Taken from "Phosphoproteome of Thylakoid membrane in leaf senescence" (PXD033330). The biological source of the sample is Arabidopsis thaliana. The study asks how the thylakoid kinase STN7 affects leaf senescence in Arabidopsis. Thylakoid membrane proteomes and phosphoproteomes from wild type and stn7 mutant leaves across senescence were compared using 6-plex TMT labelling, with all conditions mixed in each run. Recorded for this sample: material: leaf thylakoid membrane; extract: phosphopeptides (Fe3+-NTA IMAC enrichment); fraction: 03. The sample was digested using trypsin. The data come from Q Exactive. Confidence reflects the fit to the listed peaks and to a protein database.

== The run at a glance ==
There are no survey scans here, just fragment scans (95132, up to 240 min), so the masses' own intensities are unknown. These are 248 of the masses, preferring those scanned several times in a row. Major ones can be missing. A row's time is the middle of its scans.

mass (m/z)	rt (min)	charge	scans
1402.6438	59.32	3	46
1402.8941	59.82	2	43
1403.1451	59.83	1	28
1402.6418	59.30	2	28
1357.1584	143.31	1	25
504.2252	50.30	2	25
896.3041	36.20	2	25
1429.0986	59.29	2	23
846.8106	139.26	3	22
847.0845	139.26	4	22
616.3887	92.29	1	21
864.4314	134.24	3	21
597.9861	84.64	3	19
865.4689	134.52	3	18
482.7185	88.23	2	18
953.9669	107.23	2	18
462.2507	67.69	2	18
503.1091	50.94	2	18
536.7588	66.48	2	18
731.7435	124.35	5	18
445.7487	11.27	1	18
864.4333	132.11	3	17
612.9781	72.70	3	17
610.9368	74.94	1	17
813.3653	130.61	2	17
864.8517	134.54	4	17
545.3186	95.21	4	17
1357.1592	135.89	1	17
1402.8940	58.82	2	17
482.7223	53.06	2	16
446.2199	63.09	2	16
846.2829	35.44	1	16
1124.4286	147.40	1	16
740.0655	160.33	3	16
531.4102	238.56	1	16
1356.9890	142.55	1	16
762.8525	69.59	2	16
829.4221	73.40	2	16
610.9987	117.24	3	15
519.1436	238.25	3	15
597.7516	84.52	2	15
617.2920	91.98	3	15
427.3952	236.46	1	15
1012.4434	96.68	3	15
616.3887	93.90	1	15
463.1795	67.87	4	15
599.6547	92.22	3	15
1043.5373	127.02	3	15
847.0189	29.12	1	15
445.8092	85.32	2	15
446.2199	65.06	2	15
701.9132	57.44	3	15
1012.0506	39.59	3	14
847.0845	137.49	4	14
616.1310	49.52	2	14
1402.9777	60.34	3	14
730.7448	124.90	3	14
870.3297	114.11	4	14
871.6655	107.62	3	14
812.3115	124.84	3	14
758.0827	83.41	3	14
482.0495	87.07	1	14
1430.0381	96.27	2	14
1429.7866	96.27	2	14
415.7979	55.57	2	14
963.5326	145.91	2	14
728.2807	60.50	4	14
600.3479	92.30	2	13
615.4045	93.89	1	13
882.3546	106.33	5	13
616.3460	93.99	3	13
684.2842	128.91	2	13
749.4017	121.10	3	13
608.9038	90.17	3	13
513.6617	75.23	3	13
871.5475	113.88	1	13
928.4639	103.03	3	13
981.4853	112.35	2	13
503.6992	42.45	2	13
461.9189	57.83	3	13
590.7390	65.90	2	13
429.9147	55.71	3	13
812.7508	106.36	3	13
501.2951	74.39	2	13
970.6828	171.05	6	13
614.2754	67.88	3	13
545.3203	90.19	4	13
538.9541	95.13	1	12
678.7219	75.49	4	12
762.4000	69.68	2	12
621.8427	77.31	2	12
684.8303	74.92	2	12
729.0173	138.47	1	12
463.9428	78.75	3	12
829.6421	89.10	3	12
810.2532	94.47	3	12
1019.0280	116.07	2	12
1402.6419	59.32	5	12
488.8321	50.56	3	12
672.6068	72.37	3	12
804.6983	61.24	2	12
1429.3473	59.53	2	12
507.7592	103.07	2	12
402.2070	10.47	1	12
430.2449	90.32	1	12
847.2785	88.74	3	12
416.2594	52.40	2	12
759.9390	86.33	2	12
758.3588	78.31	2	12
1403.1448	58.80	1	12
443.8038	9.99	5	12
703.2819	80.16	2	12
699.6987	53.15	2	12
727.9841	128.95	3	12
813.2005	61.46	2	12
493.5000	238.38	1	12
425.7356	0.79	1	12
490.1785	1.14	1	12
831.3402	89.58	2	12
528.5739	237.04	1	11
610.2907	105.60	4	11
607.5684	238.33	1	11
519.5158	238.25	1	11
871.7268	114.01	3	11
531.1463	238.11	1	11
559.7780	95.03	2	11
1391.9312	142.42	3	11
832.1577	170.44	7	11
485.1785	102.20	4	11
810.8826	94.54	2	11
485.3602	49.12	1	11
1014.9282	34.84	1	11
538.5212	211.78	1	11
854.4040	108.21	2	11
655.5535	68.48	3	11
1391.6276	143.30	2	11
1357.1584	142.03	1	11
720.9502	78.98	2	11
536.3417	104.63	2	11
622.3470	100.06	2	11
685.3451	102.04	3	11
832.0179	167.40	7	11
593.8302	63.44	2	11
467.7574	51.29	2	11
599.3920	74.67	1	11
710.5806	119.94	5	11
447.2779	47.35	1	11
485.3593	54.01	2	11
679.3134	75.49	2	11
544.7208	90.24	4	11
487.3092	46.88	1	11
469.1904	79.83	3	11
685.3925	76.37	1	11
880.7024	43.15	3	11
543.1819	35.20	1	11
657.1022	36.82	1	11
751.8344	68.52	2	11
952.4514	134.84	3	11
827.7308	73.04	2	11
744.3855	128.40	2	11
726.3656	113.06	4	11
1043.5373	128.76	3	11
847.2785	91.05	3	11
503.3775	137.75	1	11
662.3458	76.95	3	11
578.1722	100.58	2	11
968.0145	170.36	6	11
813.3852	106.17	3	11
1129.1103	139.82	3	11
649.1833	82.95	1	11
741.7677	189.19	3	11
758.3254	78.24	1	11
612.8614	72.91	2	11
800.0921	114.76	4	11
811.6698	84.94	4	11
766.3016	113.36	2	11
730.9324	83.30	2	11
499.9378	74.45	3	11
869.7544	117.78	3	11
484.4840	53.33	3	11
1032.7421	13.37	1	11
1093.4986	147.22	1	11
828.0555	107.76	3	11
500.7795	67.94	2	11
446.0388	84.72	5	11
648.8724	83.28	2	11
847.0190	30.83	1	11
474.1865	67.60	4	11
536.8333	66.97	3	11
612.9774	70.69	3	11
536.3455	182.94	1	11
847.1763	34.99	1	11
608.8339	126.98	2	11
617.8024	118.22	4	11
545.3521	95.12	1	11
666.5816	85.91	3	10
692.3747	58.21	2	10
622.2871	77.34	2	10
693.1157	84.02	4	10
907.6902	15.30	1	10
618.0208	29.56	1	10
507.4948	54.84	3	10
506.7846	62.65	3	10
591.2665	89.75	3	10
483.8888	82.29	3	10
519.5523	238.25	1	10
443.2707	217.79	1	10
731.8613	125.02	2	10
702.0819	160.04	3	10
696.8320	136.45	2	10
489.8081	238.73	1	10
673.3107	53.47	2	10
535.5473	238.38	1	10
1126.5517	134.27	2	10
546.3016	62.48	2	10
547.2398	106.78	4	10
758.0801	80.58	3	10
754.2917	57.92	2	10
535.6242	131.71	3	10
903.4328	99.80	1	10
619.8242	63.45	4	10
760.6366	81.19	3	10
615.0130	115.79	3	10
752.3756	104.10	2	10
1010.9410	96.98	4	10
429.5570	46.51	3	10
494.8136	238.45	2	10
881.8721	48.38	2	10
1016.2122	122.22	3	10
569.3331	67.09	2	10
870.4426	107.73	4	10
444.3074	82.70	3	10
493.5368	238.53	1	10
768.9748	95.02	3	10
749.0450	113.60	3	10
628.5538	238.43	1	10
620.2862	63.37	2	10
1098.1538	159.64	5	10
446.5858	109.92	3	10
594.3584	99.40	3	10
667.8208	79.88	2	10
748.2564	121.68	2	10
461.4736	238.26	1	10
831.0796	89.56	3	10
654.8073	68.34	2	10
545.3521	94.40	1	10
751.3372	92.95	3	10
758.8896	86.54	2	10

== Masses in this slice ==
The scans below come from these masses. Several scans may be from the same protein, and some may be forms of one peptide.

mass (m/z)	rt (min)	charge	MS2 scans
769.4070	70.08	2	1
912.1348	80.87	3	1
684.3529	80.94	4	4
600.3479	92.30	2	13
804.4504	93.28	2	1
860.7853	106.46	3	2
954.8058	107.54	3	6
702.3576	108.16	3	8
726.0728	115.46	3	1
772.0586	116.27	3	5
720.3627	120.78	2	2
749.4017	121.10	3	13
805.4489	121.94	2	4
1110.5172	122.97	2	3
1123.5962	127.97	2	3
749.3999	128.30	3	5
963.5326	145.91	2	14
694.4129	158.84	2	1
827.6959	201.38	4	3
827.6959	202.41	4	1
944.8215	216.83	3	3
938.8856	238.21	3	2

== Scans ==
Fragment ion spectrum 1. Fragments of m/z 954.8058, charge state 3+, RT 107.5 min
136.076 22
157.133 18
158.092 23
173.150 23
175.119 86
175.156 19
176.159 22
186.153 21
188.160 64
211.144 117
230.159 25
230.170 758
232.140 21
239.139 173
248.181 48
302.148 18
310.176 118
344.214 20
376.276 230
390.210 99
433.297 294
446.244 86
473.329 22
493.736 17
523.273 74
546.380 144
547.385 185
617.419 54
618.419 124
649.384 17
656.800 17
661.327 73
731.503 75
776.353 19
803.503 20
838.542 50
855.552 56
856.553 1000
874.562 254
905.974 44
Peak identities:
158.092	y1-NH3
175.119	y1
230.170	tag ion
232.140	y2
302.148	y3-NH3
390.210	y4
446.244	b2
523.273	y10^2
661.327	y7
776.353	y8
803.503	b3
Candidate sequences:
- [TMT6plex]-TDK[TMT6plex]PFGINGS[Phospho]M[Oxidation]DLRDGVDASGR (confidence 90%)
Source protein: Photosystem II 10 kDa polypeptide, chloroplastic (PSBR, P27202)

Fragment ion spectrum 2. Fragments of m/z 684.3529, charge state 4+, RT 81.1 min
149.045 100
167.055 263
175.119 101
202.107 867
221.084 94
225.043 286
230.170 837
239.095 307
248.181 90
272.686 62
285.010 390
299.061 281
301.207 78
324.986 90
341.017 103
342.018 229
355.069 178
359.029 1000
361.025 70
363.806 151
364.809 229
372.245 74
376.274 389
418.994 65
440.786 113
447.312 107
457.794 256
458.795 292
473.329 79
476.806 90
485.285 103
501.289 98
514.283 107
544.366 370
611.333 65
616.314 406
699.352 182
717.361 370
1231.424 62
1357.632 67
Peak identities:
230.170	tag ion
272.686	y3^2
301.207	b1
372.245	b2
376.274	y1
447.312	y2
501.289	b3
544.366	y3
616.314	b4
699.352	b5-H2O
717.361	b5
Candidate sequences:
- [TMT6plex]-AAEDTPPATASSDSSSTTAAAAPAK[TMT6plex] (confidence 90%)
Source protein: Photosystem I reaction center subunit IV B, chloroplastic (PSAE2, Q9S714)

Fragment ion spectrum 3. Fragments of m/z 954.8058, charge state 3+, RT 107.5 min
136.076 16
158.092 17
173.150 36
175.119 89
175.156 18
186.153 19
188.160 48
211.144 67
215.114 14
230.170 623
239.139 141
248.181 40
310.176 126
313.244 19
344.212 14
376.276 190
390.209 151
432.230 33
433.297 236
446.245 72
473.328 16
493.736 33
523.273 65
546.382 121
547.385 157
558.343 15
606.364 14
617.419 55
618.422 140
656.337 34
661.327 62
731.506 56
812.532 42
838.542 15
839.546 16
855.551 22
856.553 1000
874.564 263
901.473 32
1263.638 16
Same precursor as scan 1 and at about the same time. The peaks in common include that scan's b2, y1, y4, y7 and y10^2.
Peak identities:
158.092	y1-NH3
175.119	y1
215.114	y2-NH3
230.170	tag ion
390.209	y4
446.245	b2
523.273	y10^2
661.327	y7
Candidate sequences:
- [TMT6plex]-TDK[TMT6plex]PFGINGS[Phospho]M[Oxidation]DLRDGVDASGR (confidence 60%)
Source protein: Photosystem II 10 kDa polypeptide, chloroplastic (PSBR, P27202), if the peptide is right

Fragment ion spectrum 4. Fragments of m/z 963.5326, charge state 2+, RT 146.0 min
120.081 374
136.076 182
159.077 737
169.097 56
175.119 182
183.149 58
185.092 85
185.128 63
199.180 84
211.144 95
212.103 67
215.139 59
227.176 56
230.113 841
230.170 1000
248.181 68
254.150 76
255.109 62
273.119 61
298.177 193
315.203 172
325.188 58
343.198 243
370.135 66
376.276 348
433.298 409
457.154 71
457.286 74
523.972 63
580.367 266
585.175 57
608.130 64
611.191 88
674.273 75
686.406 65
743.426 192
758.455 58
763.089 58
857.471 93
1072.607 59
Peak identities:
120.081	immonium F
136.076	immonium Y
159.077	b2
185.128	internal AL
199.180	internal LL-CO
212.103	b3-H2O
215.139	internal TL
227.176	internal LL
230.113	b3
230.170	tag ion
255.109	internal GNT-H2O
273.119	internal GNT
315.203	a4
325.188	b4-H2O
343.198	b4
376.276	y1
433.298	y2
580.367	y3
743.426	y4
857.471	y5
Candidate sequences:
- TGALLLDGNTLNYFGK[TMT6plex] (confidence 99%)
Source protein: Chlorophyll a-b binding protein CP26, chloroplastic (LHCB5, Q9XF89)

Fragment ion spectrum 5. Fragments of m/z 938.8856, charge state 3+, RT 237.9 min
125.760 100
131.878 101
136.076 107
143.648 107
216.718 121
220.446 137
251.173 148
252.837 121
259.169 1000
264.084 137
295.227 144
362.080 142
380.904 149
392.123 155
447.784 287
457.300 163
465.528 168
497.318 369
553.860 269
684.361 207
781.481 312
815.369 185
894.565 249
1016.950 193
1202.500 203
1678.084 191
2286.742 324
Peak identities:
136.076	immonium Y
457.300	b2
781.481	b5
815.369	y7
894.565	b6
Candidate sequences:
- [TMT6plex]-NIPINLVLAVVAEVVLLGGAEYYR (confidence 60%)
Source protein: Chlorophyll a-b binding protein CP26, chloroplastic (LHCB5, Q9XF89), if the peptide is right

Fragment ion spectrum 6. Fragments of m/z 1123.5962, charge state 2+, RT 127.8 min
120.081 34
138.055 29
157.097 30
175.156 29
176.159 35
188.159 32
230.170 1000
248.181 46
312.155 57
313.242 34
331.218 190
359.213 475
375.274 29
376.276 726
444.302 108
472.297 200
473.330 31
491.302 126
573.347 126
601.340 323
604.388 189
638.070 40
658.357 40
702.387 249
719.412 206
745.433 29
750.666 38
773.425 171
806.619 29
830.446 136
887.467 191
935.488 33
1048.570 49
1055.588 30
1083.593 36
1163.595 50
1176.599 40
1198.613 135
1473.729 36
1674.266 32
Peak identities:
230.170	tag ion
312.155	internal PVD
331.218	a1
359.213	b1
376.276	y1
444.302	a2
472.297	b2
491.302	y2
573.347	a3
601.340	b3
604.388	y3
702.387	b4
719.412	y4
745.433	a5
773.425	b5
830.446	b6
887.467	b7
935.488	y6
1048.570	y7
1055.588	a9
1083.593	b9
1163.595	y8
1198.613	b10
Candidate sequences:
- [TMT6plex]-ELETAGGPVDLTDDLDK[TMT6plex] (confidence 99%)
Source protein: Plastid-lipid-associated protein 6, chloroplastic (PAP6, Q9LW57)

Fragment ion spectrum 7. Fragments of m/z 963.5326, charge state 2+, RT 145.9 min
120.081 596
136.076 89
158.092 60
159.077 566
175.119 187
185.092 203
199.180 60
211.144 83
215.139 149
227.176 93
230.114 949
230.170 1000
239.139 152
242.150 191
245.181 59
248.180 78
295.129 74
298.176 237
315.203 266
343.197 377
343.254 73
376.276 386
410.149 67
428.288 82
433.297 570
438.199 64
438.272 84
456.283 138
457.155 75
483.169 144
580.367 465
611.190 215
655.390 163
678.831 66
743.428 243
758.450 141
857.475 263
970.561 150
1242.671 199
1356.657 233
Same precursor as scan 4 and at about the same time. Shared peaks include scan 4's b2, b3, b4, y1, y2, y3, y4 and y5.
Peak identities:
120.081	immonium F
136.076	immonium Y
159.077	b2
199.180	internal LL-CO
215.139	internal TL
227.176	internal LL
230.114	b3
230.170	tag ion
242.150	internal GAL
315.203	a4
343.197	b4
376.276	y1
428.288	a5
433.297	y2
438.272	b5-H2O
456.283	b5
580.367	y3
743.428	y4
857.475	y5
970.561	y6
1242.671	y9
Candidate sequences:
- TGALLLDGNTLNYFGK[TMT6plex] (confidence 99%)
Source protein: Chlorophyll a-b binding protein CP26, chloroplastic (LHCB5, Q9XF89)

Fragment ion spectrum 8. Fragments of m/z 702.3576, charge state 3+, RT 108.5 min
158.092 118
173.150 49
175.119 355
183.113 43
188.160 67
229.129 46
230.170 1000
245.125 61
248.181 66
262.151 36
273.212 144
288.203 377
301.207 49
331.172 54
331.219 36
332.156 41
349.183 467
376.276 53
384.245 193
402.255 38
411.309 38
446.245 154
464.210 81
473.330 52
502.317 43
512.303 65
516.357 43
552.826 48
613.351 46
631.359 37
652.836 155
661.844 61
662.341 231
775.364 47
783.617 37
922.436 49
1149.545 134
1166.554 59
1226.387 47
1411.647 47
Peak identities:
158.092	y1-NH3
175.119	y1
230.170	tag ion
288.203	y2
331.219	b1
402.255	b3^2
446.245	b2
552.826	b6^2
Candidate sequences:
- [TMT6plex]-TDK[TMT6plex]PFGINGS[Phospho]M[Oxidation]DLR (confidence 90%)
Source protein: Photosystem II 10 kDa polypeptide, chloroplastic (PSBR, P27202)

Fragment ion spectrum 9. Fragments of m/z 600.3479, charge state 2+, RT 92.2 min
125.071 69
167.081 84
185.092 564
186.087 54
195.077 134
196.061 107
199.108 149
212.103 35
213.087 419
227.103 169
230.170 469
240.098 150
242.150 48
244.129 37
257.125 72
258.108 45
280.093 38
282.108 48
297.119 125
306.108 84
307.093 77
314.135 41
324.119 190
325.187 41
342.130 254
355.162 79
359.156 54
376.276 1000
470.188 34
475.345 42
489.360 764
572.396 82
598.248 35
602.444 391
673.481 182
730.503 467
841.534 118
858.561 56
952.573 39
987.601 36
Peak identities:
185.092	a2
186.087	internal QG
195.077	b2-H2O
199.108	internal PE-CO
213.087	b2
227.103	internal PE
230.170	tag ion
240.098	internal EQ-H2O
242.150	internal GAL
257.125	internal QGA
258.108	internal EQ
314.135	a3
324.119	b3-H2O
342.130	b3
355.162	internal PEQ
376.276	y1
470.188	b4
489.360	y2
598.248	b6
602.444	y3
673.481	y4
730.503	y5
841.534	y6-NH3
858.561	y6
987.601	y7
Candidate sequences:
- DPEQGALLK[TMT6plex] (confidence 99%)
Source protein: Chlorophyll a-b binding protein CP26, chloroplastic (LHCB5, Q9XF89)

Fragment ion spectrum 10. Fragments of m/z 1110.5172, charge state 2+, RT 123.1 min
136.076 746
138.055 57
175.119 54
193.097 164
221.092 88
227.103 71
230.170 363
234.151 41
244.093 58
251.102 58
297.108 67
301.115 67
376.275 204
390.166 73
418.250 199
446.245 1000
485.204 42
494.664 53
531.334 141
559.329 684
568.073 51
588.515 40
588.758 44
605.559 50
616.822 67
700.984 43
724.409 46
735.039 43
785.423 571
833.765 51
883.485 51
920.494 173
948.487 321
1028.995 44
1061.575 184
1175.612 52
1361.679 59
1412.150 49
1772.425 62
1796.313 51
Peak identities:
136.076	immonium Y
193.097	internal YG-CO
221.092	internal YG
227.103	internal PE
230.170	tag ion
244.093	internal AGD
297.108	y2
301.115	internal NGE
390.166	internal PEY
418.250	a2
446.245	b2
531.334	a3
559.329	b3
785.423	b5
920.494	a6
948.487	b6
1061.575	b7
1175.612	b8
1361.679	b10
Candidate sequences:
- [TMT6plex]-SEIPEYLNGEVAGDYGYD (confidence 90%)
Source protein: Chlorophyll a-b binding protein CP26, chloroplastic (LHCB5, Q9XF89)

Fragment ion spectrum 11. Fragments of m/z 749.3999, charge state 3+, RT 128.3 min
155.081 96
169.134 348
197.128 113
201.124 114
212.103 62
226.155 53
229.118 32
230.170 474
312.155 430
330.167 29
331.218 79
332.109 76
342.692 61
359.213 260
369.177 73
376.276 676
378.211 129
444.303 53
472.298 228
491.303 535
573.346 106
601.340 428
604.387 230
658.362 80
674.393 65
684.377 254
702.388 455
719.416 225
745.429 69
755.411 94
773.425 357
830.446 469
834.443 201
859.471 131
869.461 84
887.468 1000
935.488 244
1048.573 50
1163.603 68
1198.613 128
The same neutral mass as scan 6, at another charge and at about the same time. The peaks in common include scan 6's b10, y1, y2, y3, y4, y6, y7 and y8.
Peak identities:
155.081	internal GP
169.134	internal PV-CO
197.128	internal PV
201.124	internal DL-CO
212.103	internal GGP
229.118	internal DL
230.170	tag ion
312.155	internal PVD
330.167	internal DLT
331.218	a1
332.109	internal TDD
359.213	b1
369.177	internal GPVD
376.276	y1
444.303	a2
472.298	b2
491.303	y2
573.346	a3
601.340	b3
604.387	y3
674.393	a4
684.377	b4-H2O
702.388	b4
719.416	y4
745.429	a5
755.411	b5-H2O
773.425	b5
830.446	b6
834.443	y5
859.471	a7
869.461	b7-H2O
887.468	b7
935.488	y6
1048.573	y7
1163.603	y8
1198.613	b10
Candidate sequences:
- [TMT6plex]-ELETAGGPVDLTDDLDK[TMT6plex] (confidence 99%)
Source protein: Plastid-lipid-associated protein 6, chloroplastic (PAP6, Q9LW57)

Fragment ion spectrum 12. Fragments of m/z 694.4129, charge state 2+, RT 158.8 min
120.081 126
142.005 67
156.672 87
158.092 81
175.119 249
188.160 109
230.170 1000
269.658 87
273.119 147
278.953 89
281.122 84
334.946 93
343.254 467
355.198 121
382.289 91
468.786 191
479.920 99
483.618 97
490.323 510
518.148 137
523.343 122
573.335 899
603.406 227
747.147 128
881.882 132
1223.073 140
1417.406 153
Peak identities:
120.081	immonium F
158.092	y1-NH3
175.119	y1
230.170	tag ion
273.119	y2-NH3
343.254	b1
490.323	b2
573.335	y5
603.406	b3
Candidate sequences:
- [TMT6plex]-IFLPDGLLDR (confidence 85%)
Source protein: Chlorophyll a-b binding protein CP26, chloroplastic (LHCB5, Q9XF89)

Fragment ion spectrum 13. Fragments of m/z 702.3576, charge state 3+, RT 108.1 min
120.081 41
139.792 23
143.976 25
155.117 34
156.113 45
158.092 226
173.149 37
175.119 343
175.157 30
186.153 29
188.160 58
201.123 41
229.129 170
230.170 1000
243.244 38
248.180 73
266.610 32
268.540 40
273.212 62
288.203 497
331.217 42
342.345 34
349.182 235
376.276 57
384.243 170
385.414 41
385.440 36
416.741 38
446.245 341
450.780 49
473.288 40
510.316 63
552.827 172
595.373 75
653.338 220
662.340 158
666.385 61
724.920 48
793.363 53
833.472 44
The same precursor as scan 8 and at about the same time. Shared peaks include scan 8's b1, b2, b6^2, y1 and y2.
Peak identities:
120.081	immonium F
158.092	y1-NH3
175.119	y1
230.170	tag ion
288.203	y2
331.217	b1
446.245	b2
450.780	b4^2
552.827	b6^2
666.385	b8^2
Candidate sequences:
- [TMT6plex]-TDK[TMT6plex]PFGINGS[Phospho]M[Oxidation]DLR (confidence 99%)
Source protein: Photosystem II 10 kDa polypeptide, chloroplastic (PSBR, P27202)

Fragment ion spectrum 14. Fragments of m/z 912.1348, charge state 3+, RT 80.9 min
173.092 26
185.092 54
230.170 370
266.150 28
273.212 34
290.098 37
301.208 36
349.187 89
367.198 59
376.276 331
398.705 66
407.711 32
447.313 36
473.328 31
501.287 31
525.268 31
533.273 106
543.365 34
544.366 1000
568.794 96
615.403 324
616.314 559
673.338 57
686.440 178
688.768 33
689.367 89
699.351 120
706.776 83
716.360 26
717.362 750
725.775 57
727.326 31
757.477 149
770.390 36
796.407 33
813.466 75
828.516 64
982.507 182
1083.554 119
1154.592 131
Same neutral mass as scan 2, at another charge and at about the same time. The peaks in common include scan 2's b1, b3, b4, b5, y1, y2 and y3.
Peak identities:
173.092	internal AT
230.170	tag ion
266.150	internal PPA
273.212	a1
290.098	internal SSD
301.208	b1
367.198	internal TPPA
376.276	y1
447.313	y2
501.287	b3
525.268	internal PPATAS
544.366	y3
615.403	y4
616.314	b4
686.440	y5
689.367	a5
699.351	b5-H2O
717.362	b5
757.477	y6
796.407	b6-H2O
828.516	y7
982.507	b8
1083.554	b9
1154.592	b10
Candidate sequences:
- [TMT6plex]-AAEDTPPATASSDSSSTTAAAAPAK[TMT6plex] (confidence 99%)
Source protein: Photosystem I reaction center subunit IV B, chloroplastic (PSAE2, Q9S714)

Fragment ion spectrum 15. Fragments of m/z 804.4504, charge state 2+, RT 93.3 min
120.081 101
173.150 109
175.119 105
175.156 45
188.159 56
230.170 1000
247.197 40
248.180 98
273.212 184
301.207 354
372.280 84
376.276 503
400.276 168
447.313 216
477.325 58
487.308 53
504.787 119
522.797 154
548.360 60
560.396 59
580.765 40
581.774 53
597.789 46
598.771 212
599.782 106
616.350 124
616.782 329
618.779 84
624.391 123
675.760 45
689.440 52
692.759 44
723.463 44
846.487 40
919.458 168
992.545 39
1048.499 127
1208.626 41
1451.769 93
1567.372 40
Peak identities:
230.170	tag ion
273.212	a1
301.207	b1
372.280	a2
376.276	y1
400.276	b2
447.313	y2
487.308	b3
560.396	y3
616.350	b4
689.440	y4
919.458	b7
992.545	y7
1048.499	b8
1208.626	y9
Candidate sequences:
- [TMT6plex]-AVSETSDELAK[TMT6plex] (confidence 99%)
Source protein: Chlorophyll a-b binding protein CP26, chloroplastic (LHCB5, Q9XF89)

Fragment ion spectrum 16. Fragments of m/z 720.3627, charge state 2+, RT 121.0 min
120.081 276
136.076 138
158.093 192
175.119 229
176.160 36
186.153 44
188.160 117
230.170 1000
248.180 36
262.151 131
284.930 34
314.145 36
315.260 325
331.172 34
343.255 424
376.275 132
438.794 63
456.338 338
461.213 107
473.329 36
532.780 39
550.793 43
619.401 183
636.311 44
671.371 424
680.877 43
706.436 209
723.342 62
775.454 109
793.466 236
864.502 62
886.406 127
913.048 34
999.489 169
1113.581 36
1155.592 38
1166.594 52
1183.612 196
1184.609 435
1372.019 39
Peak identities:
120.081	immonium F
136.076	immonium Y
158.093	y1-NH3
175.119	y1
230.170	tag ion
262.151	y2
315.260	a1
331.172	y3-H3PO4
343.255	b1
456.338	b2
619.401	b3
636.311	y6-H3PO4
671.371	prec-H3PO4^2
706.436	b4
723.342	y7-H3PO4
775.454	b5-H2O
793.466	b5
864.502	b6
886.406	y8-H3PO4
999.489	y9-H3PO4
Candidate sequences:
- [TMT6plex]-LLYSSAFS[Phospho]SR (confidence 90%)
- [TMT6plex]-LLYSSAFSS[Phospho]R (confidence 5%)
Source protein: Plastid-lipid-associated protein 6, chloroplastic (PAP6, Q9LW57)

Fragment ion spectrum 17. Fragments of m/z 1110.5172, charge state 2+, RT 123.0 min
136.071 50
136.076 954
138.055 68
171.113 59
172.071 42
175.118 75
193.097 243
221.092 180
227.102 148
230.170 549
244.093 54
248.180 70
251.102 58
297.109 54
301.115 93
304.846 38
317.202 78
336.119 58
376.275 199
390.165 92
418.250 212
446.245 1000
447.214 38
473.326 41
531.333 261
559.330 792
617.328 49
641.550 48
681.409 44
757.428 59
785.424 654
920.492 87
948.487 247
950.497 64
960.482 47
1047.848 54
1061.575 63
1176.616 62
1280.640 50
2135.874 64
The same precursor as scan 10 and at about the same time. The peaks in common include scan 10's b2, b3, b5, b6, b7 and y2.
Peak identities:
136.076	immonium Y
171.113	internal VA
172.071	internal NG
193.097	internal YG-CO
221.092	internal YG
227.102	internal PE
230.170	tag ion
244.093	internal AGD
297.109	y2
301.115	internal NGE
317.202	b1
336.119	y3-H2O
390.165	internal PEY
418.250	a2
446.245	b2
531.333	a3
559.330	b3
757.428	a5
785.424	b5
920.492	a6
948.487	b6
1061.575	b7
Candidate sequences:
- [TMT6plex]-SEIPEYLNGEVAGDYGYD (confidence 90%)
Source protein: Chlorophyll a-b binding protein CP26, chloroplastic (LHCB5, Q9XF89)

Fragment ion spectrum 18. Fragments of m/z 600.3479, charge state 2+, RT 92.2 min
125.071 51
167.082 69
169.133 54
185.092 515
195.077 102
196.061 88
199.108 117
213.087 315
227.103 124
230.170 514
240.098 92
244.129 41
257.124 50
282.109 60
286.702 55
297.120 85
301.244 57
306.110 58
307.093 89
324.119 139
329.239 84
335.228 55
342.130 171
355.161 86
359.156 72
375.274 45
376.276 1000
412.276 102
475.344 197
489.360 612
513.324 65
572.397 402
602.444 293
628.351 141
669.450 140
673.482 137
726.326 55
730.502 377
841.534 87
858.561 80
Same precursor as scan 9 and at about the same time. The peaks in common include that scan's b2, b3, y1, y2, y3, y4, y5 and y6.
Peak identities:
185.092	a2
195.077	b2-H2O
199.108	internal PE-CO
213.087	b2
227.103	internal PE
230.170	tag ion
257.124	internal QGA
324.119	b3-H2O
342.130	b3
355.161	internal PEQ
376.276	y1
489.360	y2
602.444	y3
673.482	y4
730.502	y5
841.534	y6-NH3
858.561	y6
Candidate sequences:
- DPEQGALLK[TMT6plex] (confidence 99%)
Source protein: Chlorophyll a-b binding protein CP26, chloroplastic (LHCB5, Q9XF89)

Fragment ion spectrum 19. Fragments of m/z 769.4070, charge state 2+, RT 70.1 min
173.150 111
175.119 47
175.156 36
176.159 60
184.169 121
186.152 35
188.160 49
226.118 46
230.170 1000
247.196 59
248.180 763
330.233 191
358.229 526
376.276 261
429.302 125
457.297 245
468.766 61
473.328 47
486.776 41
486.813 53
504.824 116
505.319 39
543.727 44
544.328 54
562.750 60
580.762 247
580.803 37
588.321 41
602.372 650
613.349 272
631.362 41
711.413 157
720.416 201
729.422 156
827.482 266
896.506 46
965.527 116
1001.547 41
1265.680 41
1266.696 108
Peak identities:
226.118	internal PQ
230.170	tag ion
330.233	a1
358.229	b1
376.276	y1
429.302	a2
457.297	b2
505.319	y2
544.328	b3
602.372	y3
613.349	b4-H3PO4
720.416	prec-H3PO4^2
827.482	y5
896.506	y6-H3PO4
Candidate sequences:
- [TMT6plex]-QVSS[Phospho]PQPEK[TMT6plex] (confidence 99%)
Source protein: DNA topoisomerase 1 alpha (TOP1A, P30181)

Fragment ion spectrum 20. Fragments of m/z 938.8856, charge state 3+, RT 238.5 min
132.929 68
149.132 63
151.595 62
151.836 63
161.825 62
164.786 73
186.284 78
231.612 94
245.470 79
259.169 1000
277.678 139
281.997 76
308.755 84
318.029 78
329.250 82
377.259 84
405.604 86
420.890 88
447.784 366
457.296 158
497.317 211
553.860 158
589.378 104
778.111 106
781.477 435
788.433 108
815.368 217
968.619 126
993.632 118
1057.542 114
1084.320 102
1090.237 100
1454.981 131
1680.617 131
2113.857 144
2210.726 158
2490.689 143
Peak identities:
457.296	b2
781.477	b5
815.368	y7
993.632	b7
Candidate sequences:
- [TMT6plex]-NIPINLVLAVVAEVVLLGGAEYYR (confidence 60%)
Source protein: Chlorophyll a-b binding protein CP26, chloroplastic (LHCB5, Q9XF89), if the peptide is right

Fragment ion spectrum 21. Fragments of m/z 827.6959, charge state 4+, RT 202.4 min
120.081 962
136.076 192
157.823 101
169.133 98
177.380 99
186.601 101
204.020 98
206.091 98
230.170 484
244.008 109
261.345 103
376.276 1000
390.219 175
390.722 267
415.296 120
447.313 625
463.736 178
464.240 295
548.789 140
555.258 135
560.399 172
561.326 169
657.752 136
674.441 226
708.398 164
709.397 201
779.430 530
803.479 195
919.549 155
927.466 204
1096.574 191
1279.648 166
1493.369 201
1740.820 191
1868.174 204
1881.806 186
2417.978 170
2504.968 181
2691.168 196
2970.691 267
Peak identities:
120.081	immonium F
136.076	immonium Y
230.170	tag ion
376.276	y1
447.313	y2
560.399	y3
561.326	b3
674.441	y4
708.398	b4
779.430	b5
803.479	y5
1096.574	b8
Candidate sequences:
- [TMT6plex]-LAM[Oxidation]FAM[Oxidation]LGFFIQAYVTGEGPVENLAK[TMT6plex] (confidence 90%)
Source protein: Chlorophyll a-b binding protein CP26, chloroplastic (LHCB5, Q9XF89)

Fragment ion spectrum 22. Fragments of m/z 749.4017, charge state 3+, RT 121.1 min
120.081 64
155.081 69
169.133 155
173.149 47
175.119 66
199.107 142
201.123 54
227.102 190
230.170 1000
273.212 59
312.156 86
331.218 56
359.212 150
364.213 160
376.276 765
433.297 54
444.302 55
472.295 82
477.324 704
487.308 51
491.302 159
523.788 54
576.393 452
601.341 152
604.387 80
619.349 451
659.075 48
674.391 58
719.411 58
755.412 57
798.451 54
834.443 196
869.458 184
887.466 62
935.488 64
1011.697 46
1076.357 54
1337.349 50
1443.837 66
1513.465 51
The same precursor as scan 11, but 7 min earlier. Shared peaks include scan 11's b3, b7, y1, y2, y3, y4, y5 and y6.
Peak identities:
230.170	tag ion
312.156	internal PVD
331.218	a1
359.212	b1
376.276	y1
444.302	a2
472.295	b2
491.302	y2
601.341	b3
604.387	y3
719.411	y4
755.412	b5-H2O
834.443	y5
869.458	b7-H2O
887.466	b7
935.488	y6
Candidate sequences:
- [TMT6plex]-ELETAGGPVDLTDDLDK[TMT6plex] (confidence 99%)
Source protein: Plastid-lipid-associated protein 6, chloroplastic (PAP6, Q9LW57)

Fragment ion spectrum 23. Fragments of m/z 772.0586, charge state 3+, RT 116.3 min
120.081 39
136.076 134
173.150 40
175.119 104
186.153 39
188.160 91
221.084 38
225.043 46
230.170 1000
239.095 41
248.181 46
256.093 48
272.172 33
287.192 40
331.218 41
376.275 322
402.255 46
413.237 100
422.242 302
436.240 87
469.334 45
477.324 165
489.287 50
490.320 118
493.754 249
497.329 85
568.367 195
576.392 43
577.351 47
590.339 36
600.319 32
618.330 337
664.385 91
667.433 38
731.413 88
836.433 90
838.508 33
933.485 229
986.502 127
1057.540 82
Peak identities:
230.170	tag ion
331.218	b1
376.275	y1
402.255	b2
413.237	internal DALI
489.287	b3
490.320	y2
577.351	y3
590.339	a4
600.319	b4-H2O
618.330	b4
664.385	y4
731.413	b5
836.433	y6
933.485	y7
986.502	b8-H3PO4
1057.540	b9-H3PO4
Candidate sequences:
- [TMT6plex]-TASEIS[Phospho]ADALIPGDSSNK[TMT6plex] (confidence 99%)
Source protein: Bromo domain-containing protein (C24_LOCUS2110, A0A5S9VDK4)

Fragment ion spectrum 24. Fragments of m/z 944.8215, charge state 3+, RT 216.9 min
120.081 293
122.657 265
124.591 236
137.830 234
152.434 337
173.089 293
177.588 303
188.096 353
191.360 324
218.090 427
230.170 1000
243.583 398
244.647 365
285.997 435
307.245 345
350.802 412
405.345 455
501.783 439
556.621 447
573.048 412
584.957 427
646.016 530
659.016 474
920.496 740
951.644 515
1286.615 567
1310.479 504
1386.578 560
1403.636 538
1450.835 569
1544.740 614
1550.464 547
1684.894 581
Peak identities:
120.081	immonium F
230.170	tag ion
920.496	y12^2
Candidate sequences:
- [TMT6plex]-LQ[Deamidated]EEFDGEEPTESYDVK[TMT6plex]K[TMT6plex] at M+1 (confidence 40%)
- [TMT6plex]-ESVPRFSFIHWM[Oxidation]ASHERLTTR (confidence 20%)
- [TMT6plex]-LQEEFDGEEPTESYDVK[TMT6plex]K[TMT6plex] at M+2 (confidence 10%)
Source protein: Protein MAIN-LIKE 2 (At2g04865, F4IFD0), if the peptide is right

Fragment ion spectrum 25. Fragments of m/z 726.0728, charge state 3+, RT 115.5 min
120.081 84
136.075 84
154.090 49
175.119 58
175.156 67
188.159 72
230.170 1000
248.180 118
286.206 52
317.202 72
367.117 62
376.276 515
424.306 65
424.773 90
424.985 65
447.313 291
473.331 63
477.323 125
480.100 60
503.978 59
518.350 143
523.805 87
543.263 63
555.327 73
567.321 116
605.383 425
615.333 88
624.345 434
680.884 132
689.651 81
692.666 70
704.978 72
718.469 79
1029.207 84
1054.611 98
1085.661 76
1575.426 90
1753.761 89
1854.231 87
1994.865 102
Peak identities:
120.081	immonium F
230.170	tag ion
376.276	y1
424.773	b3^2
447.313	y2
518.350	y3
523.805	b5-H3PO4^2
567.321	b6-H3PO4^2
605.383	y4
624.345	b7-H3PO4^2
680.884	b8-H3PO4^2
718.469	y5
Candidate sequences:
- [TMT6plex]-K[TMT6plex]FNS[Phospho]ESNLISAAK[TMT6plex] (confidence 90%)
- [TMT6plex]-K[TMT6plex]FNSES[Phospho]NLISAAK[TMT6plex] (confidence 10%)
Source protein: hypothetical protein (At1g29240, A0A178WN36)

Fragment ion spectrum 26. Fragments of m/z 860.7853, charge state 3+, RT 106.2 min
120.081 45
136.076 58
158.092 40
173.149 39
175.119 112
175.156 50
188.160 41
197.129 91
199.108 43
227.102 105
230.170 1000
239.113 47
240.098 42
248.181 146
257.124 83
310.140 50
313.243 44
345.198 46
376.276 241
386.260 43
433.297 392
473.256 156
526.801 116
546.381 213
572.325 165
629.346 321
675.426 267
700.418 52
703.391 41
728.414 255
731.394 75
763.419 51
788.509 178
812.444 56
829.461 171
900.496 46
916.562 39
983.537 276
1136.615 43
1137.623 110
Peak identities:
199.108	internal PE-CO
227.102	internal PE
230.170	tag ion
257.124	internal QQ
345.198	b1
376.276	y1
433.297	y2
473.256	b2
546.381	y3
572.325	b3
629.346	b4
675.426	y4
700.418	a5
728.414	b5
788.509	y5
829.461	b6
900.496	b7
916.562	y6
983.537	b8-H3PO4
Candidate sequences:
- [TMT6plex]-DQVGVTAT[Phospho]PETQQQIELGK[TMT6plex] (confidence 90%)
- [TMT6plex]-DQVGVTATPET[Phospho]QQQIELGK[TMT6plex] (confidence 5%)
Source protein: Protein MAIN-LIKE 2 (At2g04865, F4IFD0)

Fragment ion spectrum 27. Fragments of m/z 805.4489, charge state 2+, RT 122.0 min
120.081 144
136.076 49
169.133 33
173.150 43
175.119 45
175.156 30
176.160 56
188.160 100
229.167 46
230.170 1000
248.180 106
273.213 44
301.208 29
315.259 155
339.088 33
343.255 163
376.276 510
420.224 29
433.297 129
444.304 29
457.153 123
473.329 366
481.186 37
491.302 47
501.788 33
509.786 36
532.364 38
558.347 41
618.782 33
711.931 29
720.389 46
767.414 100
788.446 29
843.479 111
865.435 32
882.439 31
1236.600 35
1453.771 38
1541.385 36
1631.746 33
Peak identities:
120.081	immonium F
230.170	tag ion
315.259	a1
343.255	b1
376.276	y1
444.304	b2
491.302	y2
558.347	b3
767.414	y4
843.479	b6
882.439	y5
Candidate sequences:
- [TMT6plex]-ITNGLDFEDK[TMT6plex] (confidence 99%)
Source protein: Chlorophyll a-b binding protein CP26, chloroplastic (LHCB5, Q9XF89)

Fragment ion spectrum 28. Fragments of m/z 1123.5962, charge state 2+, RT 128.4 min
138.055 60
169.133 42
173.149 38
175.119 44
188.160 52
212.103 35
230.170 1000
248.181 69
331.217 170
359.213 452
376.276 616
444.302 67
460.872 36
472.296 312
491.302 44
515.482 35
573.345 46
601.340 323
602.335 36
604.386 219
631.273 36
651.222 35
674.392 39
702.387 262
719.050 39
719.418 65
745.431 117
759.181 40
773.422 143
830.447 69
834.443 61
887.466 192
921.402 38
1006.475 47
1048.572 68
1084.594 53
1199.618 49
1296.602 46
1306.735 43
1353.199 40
Same precursor as scan 6. Recurring here: that scan's b5, b6, b7, y1, y2, y3, y4 and y7.
Peak identities:
212.103	internal GGP
230.170	tag ion
331.217	a1
359.213	b1
376.276	y1
444.302	a2
472.296	b2
491.302	y2
573.345	a3
601.340	b3
604.386	y3
674.392	a4
702.387	b4
719.418	y4
745.431	a5
773.422	b5
830.447	b6
834.443	y5
887.466	b7
1048.572	y7
Candidate sequences:
- [TMT6plex]-ELETAGGPVDLTDDLDK[TMT6plex] (confidence 99%)
Source protein: Plastid-lipid-associated protein 6, chloroplastic (PAP6, Q9LW57)

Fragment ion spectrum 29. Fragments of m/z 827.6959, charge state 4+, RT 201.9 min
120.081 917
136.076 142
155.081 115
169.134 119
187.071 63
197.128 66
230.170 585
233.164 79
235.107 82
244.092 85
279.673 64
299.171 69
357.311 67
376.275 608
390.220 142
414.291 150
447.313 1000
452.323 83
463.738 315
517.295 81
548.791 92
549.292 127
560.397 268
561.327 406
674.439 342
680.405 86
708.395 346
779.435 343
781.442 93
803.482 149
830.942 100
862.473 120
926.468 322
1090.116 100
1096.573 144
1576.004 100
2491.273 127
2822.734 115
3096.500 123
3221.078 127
Same precursor as scan 21. Shared peaks include that scan's b4, b5, b8, y1, y2, y3, y4 and y5.
Peak identities:
120.081	immonium F
136.076	immonium Y
155.081	internal GP
169.134	internal PV-CO
187.071	internal GE
197.128	internal PV
230.170	tag ion
235.107	internal AY
244.092	internal EN
299.171	internal NLA
376.275	y1
414.291	b2
447.313	y2
560.397	y3
561.327	b3
674.439	y4
708.395	b4
779.435	b5
803.482	y5
862.473	b6-CH4SO
926.468	b6
1096.573	b8
Candidate sequences:
- [TMT6plex]-LAM[Oxidation]FAM[Oxidation]LGFFIQAYVTGEGPVENLAK[TMT6plex] (confidence 90%)
Source protein: Chlorophyll a-b binding protein CP26, chloroplastic (LHCB5, Q9XF89)

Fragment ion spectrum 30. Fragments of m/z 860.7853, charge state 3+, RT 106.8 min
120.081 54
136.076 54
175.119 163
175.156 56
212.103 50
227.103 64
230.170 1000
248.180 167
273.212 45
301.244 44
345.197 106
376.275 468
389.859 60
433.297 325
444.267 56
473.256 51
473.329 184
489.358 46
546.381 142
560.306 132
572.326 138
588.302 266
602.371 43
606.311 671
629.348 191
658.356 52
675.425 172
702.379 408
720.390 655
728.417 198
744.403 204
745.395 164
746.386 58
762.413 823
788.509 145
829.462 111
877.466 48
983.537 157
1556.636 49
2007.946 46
Same precursor as scan 26. Recurring here: that scan's b4, b5, b6, y1, y2, y3, y4 and y5.
Peak identities:
230.170	tag ion
345.197	b1
376.275	y1
433.297	y2
473.256	b2
546.381	y3
572.326	b3
629.348	b4
675.425	y4
728.417	b5
788.509	y5
829.462	b6
983.537	b8-H3PO4
Candidate sequences:
- [TMT6plex]-DQVGVTAT[Phospho]PETQQQIELGK[TMT6plex] (confidence 95%)
Source protein: Protein MAIN-LIKE 2 (At2g04865, F4IFD0)

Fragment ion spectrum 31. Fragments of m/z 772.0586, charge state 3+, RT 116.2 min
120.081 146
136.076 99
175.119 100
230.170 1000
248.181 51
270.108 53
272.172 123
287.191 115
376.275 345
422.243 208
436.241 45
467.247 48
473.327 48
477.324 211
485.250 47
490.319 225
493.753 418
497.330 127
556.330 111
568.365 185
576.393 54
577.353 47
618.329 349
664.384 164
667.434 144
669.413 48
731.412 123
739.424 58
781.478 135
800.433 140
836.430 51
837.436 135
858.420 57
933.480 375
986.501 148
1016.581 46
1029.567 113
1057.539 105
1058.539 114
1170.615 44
The same precursor as scan 23 and at about the same time. Shared peaks include scan 23's b4, b5, y1, y2, y3, y4, y6 and y7.
Peak identities:
230.170	tag ion
270.108	internal PGD
376.275	y1
467.247	y7^2
490.319	y2
577.353	y3
618.329	b4
664.384	y4
731.412	b5
800.433	b6-H3PO4
836.430	y6
933.480	y7
986.501	b8-H3PO4
1057.539	b9-H3PO4
1058.539	b9-H3PO4 13C
1170.615	b10-H3PO4
Candidate sequences:
- [TMT6plex]-TASEIS[Phospho]ADALIPGDSSNK[TMT6plex] (confidence 99%)
Source protein: Bromo domain-containing protein (C24_LOCUS2110, A0A5S9VDK4)

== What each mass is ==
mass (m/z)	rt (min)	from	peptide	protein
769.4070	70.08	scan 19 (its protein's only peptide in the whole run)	[TMT6plex]-QVSS[Phospho]PQPEK[TMT6plex]	TOP1A (rests on one peptide)
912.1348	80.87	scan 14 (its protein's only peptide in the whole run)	[TMT6plex]-AAEDTPPATASSDSSSTTAAAAPAK[TMT6plex]	PSAE2 (rests on one peptide)
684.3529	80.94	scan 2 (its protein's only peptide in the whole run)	[TMT6plex]-AAEDTPPATASSDSSSTTAAAAPAK[TMT6plex]	PSAE2 (rests on one peptide)
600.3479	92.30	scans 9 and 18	DPEQGALLK[TMT6plex]	LHCB5
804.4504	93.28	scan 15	[TMT6plex]-AVSETSDELAK[TMT6plex]	LHCB5
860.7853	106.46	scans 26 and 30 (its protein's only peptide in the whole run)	[TMT6plex]-DQVGVTAT[Phospho]PETQQQIELGK[TMT6plex]	At2g04865 (rests on one peptide)
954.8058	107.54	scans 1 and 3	[TMT6plex]-TDK[TMT6plex]PFGINGS[Phospho]M[Oxidation]DLRDGVDASGR	PSBR
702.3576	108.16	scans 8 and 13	[TMT6plex]-TDK[TMT6plex]PFGINGS[Phospho]M[Oxidation]DLR	PSBR
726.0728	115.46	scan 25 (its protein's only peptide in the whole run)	[TMT6plex]-K[TMT6plex]FNS[Phospho]ESNLISAAK[TMT6plex] (site uncertain)	hypothetical protein (A0A178WN36) (rests on one peptide)
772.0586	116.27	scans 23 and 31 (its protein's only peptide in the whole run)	[TMT6plex]-TASEIS[Phospho]ADALIPGDSSNK[TMT6plex]	Bromo domain-containing protein (A0A5S9VDK4) (rests on one peptide)
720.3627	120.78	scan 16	[TMT6plex]-LLYSSAFS[Phospho]SR (site uncertain)	PAP6
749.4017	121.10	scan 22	[TMT6plex]-ELETAGGPVDLTDDLDK[TMT6plex]	PAP6
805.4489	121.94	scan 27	[TMT6plex]-ITNGLDFEDK[TMT6plex]	LHCB5
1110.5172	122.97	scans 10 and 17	[TMT6plex]-SEIPEYLNGEVAGDYGYD	LHCB5
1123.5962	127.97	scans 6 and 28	[TMT6plex]-ELETAGGPVDLTDDLDK[TMT6plex]	PAP6
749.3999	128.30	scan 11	[TMT6plex]-ELETAGGPVDLTDDLDK[TMT6plex]	PAP6
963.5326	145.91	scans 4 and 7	TGALLLDGNTLNYFGK[TMT6plex]	LHCB5
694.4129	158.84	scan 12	[TMT6plex]-IFLPDGLLDR	LHCB5
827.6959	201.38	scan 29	[TMT6plex]-LAM[Oxidation]FAM[Oxidation]LGFFIQAYVTGEGPVENLAK[TMT6plex]	LHCB5
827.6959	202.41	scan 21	[TMT6plex]-LAM[Oxidation]FAM[Oxidation]LGFFIQAYVTGEGPVENLAK[TMT6plex]	LHCB5
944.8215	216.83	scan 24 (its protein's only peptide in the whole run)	[TMT6plex]-LQ[Deamidated]EEFDGEEPTESYDVK[TMT6plex]K[TMT6plex] at M+1 (only a guess)	At2g04865, if the peptide is right (rests on one peptide)
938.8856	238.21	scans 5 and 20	[TMT6plex]-NIPINLVLAVVAEVVLLGGAEYYR (uncertain)	LHCB5, if the peptide is right

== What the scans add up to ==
- Scans 1, 8 and 13: 2 peptides of Photosystem II 10 kDa polypeptide, chloroplastic (PSBR, P27202). These scans cover residues 49-70 of its 140 residues. Scan 3 may belong here too.
- Scans 4, 7, 9, 10, 12, 15, 17, 18, 21, 27 and 29: 7 peptides of Chlorophyll a-b binding protein CP26, chloroplastic (LHCB5, Q9XF89). These scans cover residues 51-61, 69-96, 150-165, 190-199, 214-222 and 231-256 of its 280 residues. Scans 5 and 20 may belong here too.
- Scans 6, 11, 16, 22 and 28: 2 peptides of Plastid-lipid-associated protein 6, chloroplastic (PAP6, Q9LW57). These scans cover residues 118-134 and 141-150 of its 284 residues.